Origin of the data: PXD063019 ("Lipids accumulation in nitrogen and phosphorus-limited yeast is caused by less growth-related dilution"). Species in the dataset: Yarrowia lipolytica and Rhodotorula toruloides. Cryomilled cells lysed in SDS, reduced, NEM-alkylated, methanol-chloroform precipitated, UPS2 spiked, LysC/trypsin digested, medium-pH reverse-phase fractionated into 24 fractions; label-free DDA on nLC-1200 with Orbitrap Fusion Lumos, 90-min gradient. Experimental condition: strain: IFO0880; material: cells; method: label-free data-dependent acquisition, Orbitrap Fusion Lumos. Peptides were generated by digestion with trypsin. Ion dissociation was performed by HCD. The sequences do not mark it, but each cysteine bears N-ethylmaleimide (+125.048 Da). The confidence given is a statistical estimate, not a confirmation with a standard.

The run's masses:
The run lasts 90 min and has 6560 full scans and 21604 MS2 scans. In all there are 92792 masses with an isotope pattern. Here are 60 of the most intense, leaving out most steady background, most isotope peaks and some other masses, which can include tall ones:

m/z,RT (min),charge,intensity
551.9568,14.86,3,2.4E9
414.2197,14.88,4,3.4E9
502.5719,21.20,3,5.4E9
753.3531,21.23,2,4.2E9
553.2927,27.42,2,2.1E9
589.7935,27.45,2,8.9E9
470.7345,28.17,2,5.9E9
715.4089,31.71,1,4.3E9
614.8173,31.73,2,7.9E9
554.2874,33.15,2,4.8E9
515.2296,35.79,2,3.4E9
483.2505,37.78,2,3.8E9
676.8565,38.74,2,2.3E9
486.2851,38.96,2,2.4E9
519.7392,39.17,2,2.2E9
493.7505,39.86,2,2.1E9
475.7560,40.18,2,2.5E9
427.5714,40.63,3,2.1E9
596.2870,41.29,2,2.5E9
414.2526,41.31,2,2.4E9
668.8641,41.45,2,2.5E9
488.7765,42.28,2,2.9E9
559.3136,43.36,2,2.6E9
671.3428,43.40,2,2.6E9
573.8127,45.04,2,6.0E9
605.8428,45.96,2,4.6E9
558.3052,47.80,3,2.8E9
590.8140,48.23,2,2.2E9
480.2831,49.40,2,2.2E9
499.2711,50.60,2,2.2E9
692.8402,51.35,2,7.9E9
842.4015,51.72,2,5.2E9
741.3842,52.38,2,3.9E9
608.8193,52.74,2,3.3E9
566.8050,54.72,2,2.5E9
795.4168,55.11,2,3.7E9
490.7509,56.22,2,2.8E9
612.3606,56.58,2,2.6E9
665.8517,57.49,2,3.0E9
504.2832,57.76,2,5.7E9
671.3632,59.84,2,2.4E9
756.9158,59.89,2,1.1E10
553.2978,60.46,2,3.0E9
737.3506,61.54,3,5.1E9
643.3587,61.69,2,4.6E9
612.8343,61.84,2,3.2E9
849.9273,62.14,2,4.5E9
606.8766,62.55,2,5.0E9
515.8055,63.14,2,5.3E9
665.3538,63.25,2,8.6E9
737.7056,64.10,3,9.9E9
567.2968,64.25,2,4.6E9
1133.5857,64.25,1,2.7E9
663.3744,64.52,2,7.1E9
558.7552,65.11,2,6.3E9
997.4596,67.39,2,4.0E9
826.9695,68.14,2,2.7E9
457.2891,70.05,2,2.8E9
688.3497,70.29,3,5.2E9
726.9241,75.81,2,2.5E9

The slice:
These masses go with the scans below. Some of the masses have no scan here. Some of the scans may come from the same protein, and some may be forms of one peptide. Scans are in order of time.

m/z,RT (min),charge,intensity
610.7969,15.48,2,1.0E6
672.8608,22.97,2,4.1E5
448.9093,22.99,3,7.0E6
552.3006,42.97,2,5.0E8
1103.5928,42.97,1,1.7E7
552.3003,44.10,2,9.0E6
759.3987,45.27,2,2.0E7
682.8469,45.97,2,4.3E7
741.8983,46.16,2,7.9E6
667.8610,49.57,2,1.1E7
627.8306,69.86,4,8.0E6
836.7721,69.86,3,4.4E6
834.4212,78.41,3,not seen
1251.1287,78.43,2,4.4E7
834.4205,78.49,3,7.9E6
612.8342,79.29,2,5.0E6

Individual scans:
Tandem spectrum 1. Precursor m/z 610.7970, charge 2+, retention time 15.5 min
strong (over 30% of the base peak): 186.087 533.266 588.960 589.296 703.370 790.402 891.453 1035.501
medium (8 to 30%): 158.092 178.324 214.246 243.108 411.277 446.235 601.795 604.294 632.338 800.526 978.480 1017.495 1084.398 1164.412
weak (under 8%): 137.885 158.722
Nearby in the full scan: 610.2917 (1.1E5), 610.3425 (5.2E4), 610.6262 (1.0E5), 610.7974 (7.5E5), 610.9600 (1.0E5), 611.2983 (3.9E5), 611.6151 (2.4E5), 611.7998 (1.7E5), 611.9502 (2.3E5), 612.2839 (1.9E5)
Possible sequences: {"NAGSTSAVSSPSR": 0.99}
Protein: Origin recognition complex subunit 1 (FGENESH: predicted gene_7.103, A0A0K3CGZ0)
Peak assignments: 158.092 -> a2, 186.087 -> b2, 243.108 -> b3, 446.235 -> y4, 533.266 -> y5, 601.795 -> precursor-H2O^2+, 632.338 -> y6, 703.370 -> y7, 790.402 -> y8, 891.453 -> y9, 978.480 -> y10, 1017.495 -> y11-H2O, 1035.501 -> y11

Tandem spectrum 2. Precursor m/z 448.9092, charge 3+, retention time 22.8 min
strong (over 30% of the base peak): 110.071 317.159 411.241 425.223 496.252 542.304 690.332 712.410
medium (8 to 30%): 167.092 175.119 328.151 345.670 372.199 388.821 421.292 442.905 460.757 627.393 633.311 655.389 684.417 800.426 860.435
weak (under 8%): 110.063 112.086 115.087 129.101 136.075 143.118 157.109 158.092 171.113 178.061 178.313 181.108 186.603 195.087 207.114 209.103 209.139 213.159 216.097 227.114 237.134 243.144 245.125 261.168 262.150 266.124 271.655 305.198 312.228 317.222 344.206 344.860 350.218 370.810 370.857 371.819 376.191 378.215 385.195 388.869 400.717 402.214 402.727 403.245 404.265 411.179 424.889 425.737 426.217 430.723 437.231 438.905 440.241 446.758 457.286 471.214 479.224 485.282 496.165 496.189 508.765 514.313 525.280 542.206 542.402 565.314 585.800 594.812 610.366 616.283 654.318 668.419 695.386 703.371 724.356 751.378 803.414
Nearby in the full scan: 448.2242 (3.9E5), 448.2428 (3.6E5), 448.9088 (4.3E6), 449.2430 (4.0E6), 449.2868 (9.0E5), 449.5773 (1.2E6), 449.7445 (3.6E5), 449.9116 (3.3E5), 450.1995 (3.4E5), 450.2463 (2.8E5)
Possible sequences: {"RSQLGLGHAYSR": 0.99}
Protein: Nucleolar protein 56 (RHTO0S_05e08856g, A0A061ATF1)
Peak assignments: 110.071 -> immonium H, 112.086 -> immonium R-NH3, 136.075 -> immonium Y, 143.118 -> internal-LG-CO, 157.109 -> y1-H2O, 158.092 -> y1-NH3, 167.092 -> internal-GH-CO, 171.113 -> internal-LG, 175.119 -> y1, 181.108 -> internal-HA-CO, 186.603 -> b3^2+, 195.087 -> internal-GH, 209.103 -> internal-HA, 216.097 -> internal-SQ, 227.114 -> b2-NH3, 243.144 -> b4^2+, 245.125 -> y2-NH3, 262.150 -> y2, 266.124 -> internal-GHA, 271.655 -> b5^2+, 317.159 -> y5^2+, 344.206 -> a3, 345.670 -> y6^2+, 372.199 -> b3, 402.214 -> y7^2+, 430.723 -> y8^2+, 442.905 -> precursor-H2O^3+, 457.286 -> a4, 460.757 -> b9^2+, 479.224 -> y4-NH3, 485.282 -> b4, 496.252 -> y4, 514.313 -> a5, 525.280 -> b5-NH3, 542.304 -> b5, 585.800 -> b11^2+, 594.812 -> y11^2+, 616.283 -> y5-NH3, 627.393 -> a6, 633.311 -> y5, 655.389 -> b6, 684.417 -> a7, 690.332 -> y6, 695.386 -> b7-NH3, 712.410 -> b7, 803.414 -> y7, 860.435 -> y8

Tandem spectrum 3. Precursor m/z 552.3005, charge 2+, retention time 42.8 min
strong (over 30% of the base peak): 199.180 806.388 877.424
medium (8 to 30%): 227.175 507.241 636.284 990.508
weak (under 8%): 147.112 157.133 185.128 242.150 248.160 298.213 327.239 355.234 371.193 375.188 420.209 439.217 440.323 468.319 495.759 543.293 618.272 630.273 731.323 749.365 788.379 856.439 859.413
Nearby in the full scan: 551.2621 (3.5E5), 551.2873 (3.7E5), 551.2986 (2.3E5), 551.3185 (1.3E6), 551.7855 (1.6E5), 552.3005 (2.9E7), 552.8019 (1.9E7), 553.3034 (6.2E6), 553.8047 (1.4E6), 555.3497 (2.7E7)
Possible sequences: {"LLAGLESGDTK": 0.99}
Protein: Nucleolar protein 56 (RHTO0S_05e08856g, A0A061ATF1)
Peak assignments: 147.112 -> y1, 157.133 -> internal-LA-CO, 185.128 -> internal-LA, 199.180 -> a2, 227.175 -> b2, 242.150 -> internal-LAG, 248.160 -> y2, 298.213 -> b3, 327.239 -> a4, 355.234 -> b4, 371.193 -> internal-AGLE, 375.188 -> y7^2+, 420.209 -> y4, 439.217 -> y9^2+, 440.323 -> a5, 468.319 -> b5, 495.759 -> y10^2+, 507.241 -> y5, 543.293 -> precursor-H2O^2+, 618.272 -> y6-H2O, 636.284 -> y6, 749.365 -> y7, 788.379 -> y8-H2O, 806.388 -> y8, 856.439 -> b9, 859.413 -> y9-H2O, 877.424 -> y9, 990.508 -> y10

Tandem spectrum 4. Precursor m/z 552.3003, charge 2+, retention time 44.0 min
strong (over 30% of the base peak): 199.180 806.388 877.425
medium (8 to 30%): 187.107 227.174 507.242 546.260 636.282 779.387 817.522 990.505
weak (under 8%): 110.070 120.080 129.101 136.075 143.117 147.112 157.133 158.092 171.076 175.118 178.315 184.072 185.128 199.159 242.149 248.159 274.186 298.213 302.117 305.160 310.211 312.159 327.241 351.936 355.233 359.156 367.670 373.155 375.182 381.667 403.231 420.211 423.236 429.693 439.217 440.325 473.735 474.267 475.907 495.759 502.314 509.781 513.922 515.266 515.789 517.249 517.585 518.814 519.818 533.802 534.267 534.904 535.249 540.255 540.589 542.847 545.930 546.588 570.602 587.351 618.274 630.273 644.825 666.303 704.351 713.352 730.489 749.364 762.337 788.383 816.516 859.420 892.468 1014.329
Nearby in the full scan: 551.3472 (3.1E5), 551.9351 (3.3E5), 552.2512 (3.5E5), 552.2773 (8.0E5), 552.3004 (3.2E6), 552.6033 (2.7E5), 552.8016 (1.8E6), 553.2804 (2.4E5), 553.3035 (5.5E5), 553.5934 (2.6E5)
The same precursor as scan 3. Recurring here: that scan's y6, y7, y7^2+, y8, y9, y9^2+, y10 and y10^2+.
Possible sequences: {"LLAGLESGDTK": 0.99}
Protein: Nucleolar protein 56 (RHTO0S_05e08856g, A0A061ATF1)
Peak assignments: 129.101 -> y1-H2O, 147.112 -> y1, 157.133 -> internal-LA-CO, 185.128 -> internal-LA, 199.180 -> a2, 227.174 -> b2, 242.149 -> internal-LAG, 248.159 -> y2, 298.213 -> b3, 327.241 -> a4, 355.233 -> b4, 375.182 -> y7^2+, 420.211 -> y4, 439.217 -> y9^2+, 495.759 -> y10^2+, 507.242 -> y5, 618.274 -> y6-H2O, 636.282 -> y6, 749.364 -> y7, 788.383 -> y8-H2O, 806.388 -> y8, 859.420 -> y9-H2O, 877.425 -> y9, 990.505 -> y10

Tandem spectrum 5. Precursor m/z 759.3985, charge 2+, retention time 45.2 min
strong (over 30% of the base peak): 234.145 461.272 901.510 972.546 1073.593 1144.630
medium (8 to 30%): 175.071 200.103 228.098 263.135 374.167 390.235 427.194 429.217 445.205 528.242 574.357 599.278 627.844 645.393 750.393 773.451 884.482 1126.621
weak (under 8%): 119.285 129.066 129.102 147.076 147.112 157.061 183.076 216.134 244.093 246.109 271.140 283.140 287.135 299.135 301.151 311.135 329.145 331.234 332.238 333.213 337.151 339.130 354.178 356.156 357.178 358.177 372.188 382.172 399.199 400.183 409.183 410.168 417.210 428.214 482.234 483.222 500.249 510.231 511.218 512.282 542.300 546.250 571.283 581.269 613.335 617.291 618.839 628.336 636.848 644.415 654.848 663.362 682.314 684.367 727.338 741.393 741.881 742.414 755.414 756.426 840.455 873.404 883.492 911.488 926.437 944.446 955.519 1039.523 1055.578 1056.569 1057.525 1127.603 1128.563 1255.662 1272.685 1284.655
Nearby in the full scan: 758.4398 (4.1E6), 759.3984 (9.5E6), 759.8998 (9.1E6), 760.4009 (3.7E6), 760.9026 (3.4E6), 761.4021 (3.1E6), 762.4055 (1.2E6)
Possible sequences: not identified

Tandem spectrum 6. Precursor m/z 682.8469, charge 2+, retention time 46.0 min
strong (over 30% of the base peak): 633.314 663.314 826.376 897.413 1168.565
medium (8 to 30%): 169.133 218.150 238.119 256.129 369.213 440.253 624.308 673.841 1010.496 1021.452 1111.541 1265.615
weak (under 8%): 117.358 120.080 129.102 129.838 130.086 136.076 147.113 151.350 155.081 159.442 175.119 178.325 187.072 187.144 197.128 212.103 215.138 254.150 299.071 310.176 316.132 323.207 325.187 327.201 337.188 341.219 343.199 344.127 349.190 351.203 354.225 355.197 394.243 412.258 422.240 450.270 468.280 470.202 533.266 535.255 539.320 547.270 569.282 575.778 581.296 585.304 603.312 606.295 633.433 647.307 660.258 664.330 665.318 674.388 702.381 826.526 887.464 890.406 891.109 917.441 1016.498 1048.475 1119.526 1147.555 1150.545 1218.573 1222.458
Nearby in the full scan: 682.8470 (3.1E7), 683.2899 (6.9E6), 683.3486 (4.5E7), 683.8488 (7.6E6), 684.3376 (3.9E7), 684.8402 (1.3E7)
Possible sequences: {"VPGTLAYGAGEMAK": 0.99}
Protein: Sodium/hydrogen exchanger family-domain containing protein (AAT19DRAFT_15655, A0A2T0A7U1)
Peak assignments: 129.102 -> y1-H2O, 130.086 -> y1-NH3, 136.076 -> immonium Y, 147.113 -> y1, 155.081 -> internal-PG, 169.133 -> a2, 187.072 -> internal-GE, 187.144 -> internal-TL-CO, 197.128 -> b2, 215.138 -> internal-TL, 218.150 -> y2, 238.119 -> internal-PGT-H2O, 254.150 -> b3, 256.129 -> internal-PGT, 327.201 -> a4, 337.188 -> b4-H2O, 343.199 -> internal-GTLA, 349.190 -> y3, 355.197 -> b4, 369.213 -> internal-PGTL, 440.253 -> internal-PGTLA, 450.270 -> b5-H2O, 468.280 -> b5, 535.255 -> y5, 539.320 -> b6, 547.270 -> y11-H2O^2+, 575.778 -> y12-H2O^2+, 603.312 -> internal-PGTLAY, 606.295 -> y6, 624.308 -> y13-H2O^2+, 633.314 -> y13^2+, 663.314 -> y7, 673.841 -> precursor-H2O^2+, 674.388 -> a7, 702.381 -> b7, 826.376 -> y8, 887.464 -> b10, 897.413 -> y9, 1010.496 -> y10, 1016.498 -> b11, 1111.541 -> y11, 1147.555 -> b12, 1150.545 -> y12-H2O, 1168.565 -> y12, 1218.573 -> b13, 1265.615 -> y13

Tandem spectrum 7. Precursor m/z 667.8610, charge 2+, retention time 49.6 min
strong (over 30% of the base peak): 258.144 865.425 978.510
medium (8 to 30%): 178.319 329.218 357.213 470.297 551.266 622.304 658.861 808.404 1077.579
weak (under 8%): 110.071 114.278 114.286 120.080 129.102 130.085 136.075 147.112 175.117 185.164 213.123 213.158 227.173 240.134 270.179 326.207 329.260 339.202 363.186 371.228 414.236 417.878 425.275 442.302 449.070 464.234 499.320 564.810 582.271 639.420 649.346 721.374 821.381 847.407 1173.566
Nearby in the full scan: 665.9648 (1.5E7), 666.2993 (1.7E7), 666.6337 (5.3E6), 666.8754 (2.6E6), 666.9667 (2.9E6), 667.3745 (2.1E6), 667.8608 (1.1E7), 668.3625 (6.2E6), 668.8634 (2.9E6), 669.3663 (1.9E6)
Possible sequences: {"SGLVLGSVASTSEK": 0.99}
Protein: Alpha-aminoadipate reductase (FGENESH: predicted gene_10.165, A0A0K3CL97)
Peak assignments: 129.102 -> y1-H2O, 130.085 -> y1-NH3, 147.112 -> y1, 185.164 -> internal-LV-CO, 213.158 -> internal-LV, 240.134 -> b3-H2O, 258.144 -> b3, 270.179 -> internal-GLV, 329.218 -> a4, 339.202 -> b4-H2O, 357.213 -> b4, 363.186 -> y3, 442.302 -> a5, 464.234 -> y4, 470.297 -> b5, 551.266 -> y5, 622.304 -> y6, 658.861 -> precursor-H2O^2+, 721.374 -> y7, 808.404 -> y8, 847.407 -> y9-H2O, 865.425 -> y9, 978.510 -> y10, 1077.579 -> y11

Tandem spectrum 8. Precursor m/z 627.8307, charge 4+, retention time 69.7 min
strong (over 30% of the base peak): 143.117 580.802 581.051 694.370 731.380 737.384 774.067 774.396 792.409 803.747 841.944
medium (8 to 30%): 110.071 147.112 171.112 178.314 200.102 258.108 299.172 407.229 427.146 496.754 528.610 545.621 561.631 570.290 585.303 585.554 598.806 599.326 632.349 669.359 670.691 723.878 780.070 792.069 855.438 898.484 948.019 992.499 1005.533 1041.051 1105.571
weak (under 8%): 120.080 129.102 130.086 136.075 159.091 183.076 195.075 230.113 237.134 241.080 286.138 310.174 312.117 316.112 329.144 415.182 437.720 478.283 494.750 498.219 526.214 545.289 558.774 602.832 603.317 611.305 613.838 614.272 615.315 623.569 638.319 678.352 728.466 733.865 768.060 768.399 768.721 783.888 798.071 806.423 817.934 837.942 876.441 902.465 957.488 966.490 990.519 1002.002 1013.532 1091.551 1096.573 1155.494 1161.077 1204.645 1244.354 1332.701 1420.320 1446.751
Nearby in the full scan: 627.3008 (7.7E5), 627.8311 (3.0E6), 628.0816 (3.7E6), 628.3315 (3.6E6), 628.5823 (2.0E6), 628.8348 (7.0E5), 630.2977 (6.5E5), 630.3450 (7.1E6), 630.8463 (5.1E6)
Possible sequences: {"VAQEADVIVHNGAIVHWVYPYK": 0.99}
Protein: Alpha-aminoadipate reductase (FGENESH: predicted gene_10.165, A0A0K3CL97)
Peak assignments: 110.071 -> immonium H, 129.102 -> y1-H2O, 130.086 -> y1-NH3, 136.075 -> immonium Y, 143.117 -> a2, 147.112 -> y1, 159.091 -> immonium W, 171.112 -> b2, 200.102 -> internal-AQ, 230.113 -> internal-QE-CO, 237.134 -> internal-VH, 258.108 -> internal-QE, 286.138 -> internal-ADV, 299.172 -> b3, 310.174 -> y2, 316.112 -> internal-EAD, 329.144 -> internal-AQE, 407.229 -> y3, 415.182 -> internal-EADV, 496.754 -> y7^2+, 528.610 -> y13^3+, 561.631 -> y14^3+, 570.290 -> y4, 585.303 -> y20^4+, 585.554 -> y20^4+ iso1, 599.326 -> y15^3+, 602.832 -> y9^2+, 614.272 -> b6, 623.569 -> precursor-NH3^4+, 632.349 -> y16^3+, 669.359 -> y5, 670.691 -> y17^3+, 694.370 -> y18^3+, 723.878 -> y12^2+, 737.384 -> y19^3+, 780.070 -> y20^3+, 783.888 -> y13-NH3^2+, 792.409 -> y13^2+, 803.747 -> y21^3+, 841.944 -> y14^2+, 855.438 -> y6, 898.484 -> y15^2+, 948.019 -> y16^2+, 992.499 -> y7, 1005.533 -> y17^2+, 1041.051 -> y18^2+, 1096.573 -> y19-H2O^2+, 1105.571 -> y19^2+, 1161.077 -> y20-NH3^2+, 1204.645 -> y9, 1332.701 -> y11, 1446.751 -> y12

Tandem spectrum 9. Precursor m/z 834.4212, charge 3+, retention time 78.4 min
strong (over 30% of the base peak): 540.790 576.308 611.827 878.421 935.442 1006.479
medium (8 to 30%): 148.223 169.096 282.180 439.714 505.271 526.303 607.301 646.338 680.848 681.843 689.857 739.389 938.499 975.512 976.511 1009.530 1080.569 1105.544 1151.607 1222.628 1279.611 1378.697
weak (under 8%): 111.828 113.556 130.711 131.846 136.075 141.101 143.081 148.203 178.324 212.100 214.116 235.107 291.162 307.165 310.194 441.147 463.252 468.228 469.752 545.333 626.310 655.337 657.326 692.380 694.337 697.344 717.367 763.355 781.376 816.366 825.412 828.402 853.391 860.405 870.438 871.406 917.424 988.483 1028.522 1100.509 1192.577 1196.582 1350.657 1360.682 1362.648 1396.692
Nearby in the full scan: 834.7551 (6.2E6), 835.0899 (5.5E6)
Possible sequences: {"PALPFPDTVAAAASSVAGPSSGSSTQK": 0.99}
Protein: Alpha-aminoadipate reductase (FGENESH: predicted gene_10.165, A0A0K3CL97)
Peak assignments: 141.101 -> a2, 143.081 -> internal-AA, 169.096 -> b2, 282.180 -> b3, 439.714 -> y9^2+, 463.252 -> y4, 468.228 -> y10^2+, 526.303 -> b5, 607.301 -> y6, 657.326 -> internal-PFPDTV, 694.337 -> y7, 763.355 -> y8-H2O, 781.376 -> y8, 860.405 -> y9-H2O, 878.421 -> y9, 917.424 -> y10-H2O, 935.442 -> y10, 938.499 -> b9, 988.483 -> y22^2+, 1006.479 -> y11, 1009.530 -> b10, 1080.569 -> b11, 1105.544 -> y12, 1151.607 -> b12, 1192.577 -> y13, 1279.611 -> y14, 1350.657 -> y15, 1378.697 -> b15-H2O, 1396.692 -> b15

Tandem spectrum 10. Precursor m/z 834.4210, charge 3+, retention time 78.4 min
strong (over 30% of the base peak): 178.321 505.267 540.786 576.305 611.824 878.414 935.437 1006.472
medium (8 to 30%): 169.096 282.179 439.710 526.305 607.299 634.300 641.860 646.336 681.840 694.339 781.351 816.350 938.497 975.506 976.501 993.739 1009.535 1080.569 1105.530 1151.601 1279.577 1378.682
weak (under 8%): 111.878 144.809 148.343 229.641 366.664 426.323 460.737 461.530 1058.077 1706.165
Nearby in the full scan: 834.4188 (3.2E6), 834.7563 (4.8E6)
Same precursor as scan 9 and at about the same time. The peaks in common include that scan's b12, y6, y7, y9, y9^2+, y10, y11 and y12.
Possible sequences: {"PALPFPDTVAAAASSVAGPSSGSSTQK": 0.99}
Protein: Alpha-aminoadipate reductase (FGENESH: predicted gene_10.165, A0A0K3CL97)
Peak assignments: 169.096 -> b2, 282.179 -> b3, 439.710 -> y9^2+, 526.305 -> b5, 607.299 -> y6, 694.339 -> y7, 781.351 -> y8, 878.414 -> y9, 935.437 -> y10, 938.497 -> b9, 1006.472 -> y11, 1009.535 -> b10, 1080.569 -> b11, 1105.530 -> y12, 1151.601 -> b12, 1378.682 -> b15-H2O

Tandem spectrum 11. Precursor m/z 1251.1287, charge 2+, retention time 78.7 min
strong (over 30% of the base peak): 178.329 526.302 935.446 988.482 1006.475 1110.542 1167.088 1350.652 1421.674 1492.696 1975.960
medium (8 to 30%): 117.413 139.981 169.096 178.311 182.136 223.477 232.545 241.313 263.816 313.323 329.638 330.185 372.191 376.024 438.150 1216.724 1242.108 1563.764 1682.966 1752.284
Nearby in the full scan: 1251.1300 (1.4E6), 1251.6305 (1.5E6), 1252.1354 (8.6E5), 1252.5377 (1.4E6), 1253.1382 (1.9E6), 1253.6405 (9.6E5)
The same neutral mass as scan 9, in a different charge state and at about the same time. The peaks in common include that scan's b2, b5, y10, y11, y15 and y22^2+.
Possible sequences: {"PALPFPDTVAAAASSVAGPSSGSSTQK": 0.90}
Protein: Alpha-aminoadipate reductase (FGENESH: predicted gene_10.165, A0A0K3CL97)
Peak assignments: 169.096 -> b2, 526.302 -> b5, 935.446 -> y10, 988.482 -> y22^2+, 1006.475 -> y11, 1110.542 -> y24^2+, 1167.088 -> y25^2+, 1242.108 -> precursor-H2O^2+, 1350.652 -> y15, 1421.674 -> y16, 1492.696 -> y17, 1563.764 -> y18, 1975.960 -> y22

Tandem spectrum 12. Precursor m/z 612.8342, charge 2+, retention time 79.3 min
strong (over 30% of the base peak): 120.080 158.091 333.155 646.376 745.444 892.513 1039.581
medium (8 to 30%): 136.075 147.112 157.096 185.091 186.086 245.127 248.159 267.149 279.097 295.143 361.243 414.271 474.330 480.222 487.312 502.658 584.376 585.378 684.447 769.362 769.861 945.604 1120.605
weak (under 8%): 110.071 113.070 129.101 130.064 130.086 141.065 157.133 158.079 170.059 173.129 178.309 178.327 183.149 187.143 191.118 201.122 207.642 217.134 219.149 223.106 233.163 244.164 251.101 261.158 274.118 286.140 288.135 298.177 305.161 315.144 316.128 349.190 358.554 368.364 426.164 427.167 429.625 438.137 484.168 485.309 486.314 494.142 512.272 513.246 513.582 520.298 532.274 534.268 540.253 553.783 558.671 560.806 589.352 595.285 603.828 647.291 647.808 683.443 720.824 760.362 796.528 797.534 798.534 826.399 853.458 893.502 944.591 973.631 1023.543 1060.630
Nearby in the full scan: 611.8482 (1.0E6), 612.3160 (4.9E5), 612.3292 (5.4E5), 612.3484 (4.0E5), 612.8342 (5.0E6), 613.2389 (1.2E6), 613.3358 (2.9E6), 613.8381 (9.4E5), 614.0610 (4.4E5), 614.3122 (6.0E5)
Possible sequences: {"NAFFVGDILTK": 0.99}
Protein: Alpha-aminoadipate reductase (FGENESH: predicted gene_10.165, A0A0K3CL97)
Peak assignments: 120.080 -> immonium F, 129.101 -> y1-H2O, 130.086 -> y1-NH3, 147.112 -> y1, 157.096 -> internal-VG, 158.091 -> a2, 186.086 -> b2, 248.159 -> y2, 267.149 -> internal-FF-CO, 286.140 -> internal-GDI, 295.143 -> internal-FF, 305.161 -> a3, 315.144 -> b3-H2O, 316.128 -> b3-NH3, 333.155 -> b3, 361.243 -> y3, 474.330 -> y4, 480.222 -> b4, 520.298 -> y9^2+, 589.352 -> y5, 603.828 -> precursor-H2O^2+, 646.376 -> y6, 745.444 -> y7, 892.513 -> y8, 1039.581 -> y9

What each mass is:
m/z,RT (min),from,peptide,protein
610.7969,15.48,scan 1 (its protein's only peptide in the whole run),NAGSTSAVSSPSR,Origin recognition complex subunit 1 (A0A0K3CGZ0) (rests on one peptide)
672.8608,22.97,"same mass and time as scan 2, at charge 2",RSQLGLGHAYSR,Nucleolar protein 56 (A0A061ATF1)
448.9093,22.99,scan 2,RSQLGLGHAYSR,Nucleolar protein 56 (A0A061ATF1)
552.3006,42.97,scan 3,LLAGLESGDTK,Nucleolar protein 56 (A0A061ATF1)
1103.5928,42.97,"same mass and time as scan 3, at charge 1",LLAGLESGDTK,Nucleolar protein 56 (A0A061ATF1)
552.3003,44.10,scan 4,LLAGLESGDTK,Nucleolar protein 56 (A0A061ATF1)
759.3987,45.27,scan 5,no label,-
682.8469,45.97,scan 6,VPGTLAYGAGEMAK,Sodium/hydrogen exchanger family-domain containing protein (A0A2T0A7U1)
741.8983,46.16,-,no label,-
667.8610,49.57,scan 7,SGLVLGSVASTSEK,Alpha-aminoadipate reductase (A0A0K3CL97)
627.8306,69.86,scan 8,VAQEADVIVHNGAIVHWVYPYK,Alpha-aminoadipate reductase (A0A0K3CL97)
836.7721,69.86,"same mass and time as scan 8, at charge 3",VAQEADVIVHNGAIVHWVYPYK,Alpha-aminoadipate reductase (A0A0K3CL97)
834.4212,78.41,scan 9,PALPFPDTVAAAASSVAGPSSGSSTQK,Alpha-aminoadipate reductase (A0A0K3CL97)
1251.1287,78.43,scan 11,PALPFPDTVAAAASSVAGPSSGSSTQK,Alpha-aminoadipate reductase (A0A0K3CL97)
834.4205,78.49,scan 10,PALPFPDTVAAAASSVAGPSSGSSTQK,Alpha-aminoadipate reductase (A0A0K3CL97)
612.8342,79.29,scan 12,NAFFVGDILTK,Alpha-aminoadipate reductase (A0A0K3CL97)

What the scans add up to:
- Scans 2, 3 and 4: 2 peptides of Nucleolar protein 56 (RHTO0S_05e08856g, A0A061ATF1). These scans cover residues 130-152 of its 510 residues.
- Scans 7, 8, 9, 10, 11 and 12: 4 peptides of Alpha-aminoadipate reductase (FGENESH: predicted gene_10.165, A0A0K3CL97). These scans cover residues 485-498, 639-649, 937-963 and 1180-1201 of its 1504 residues.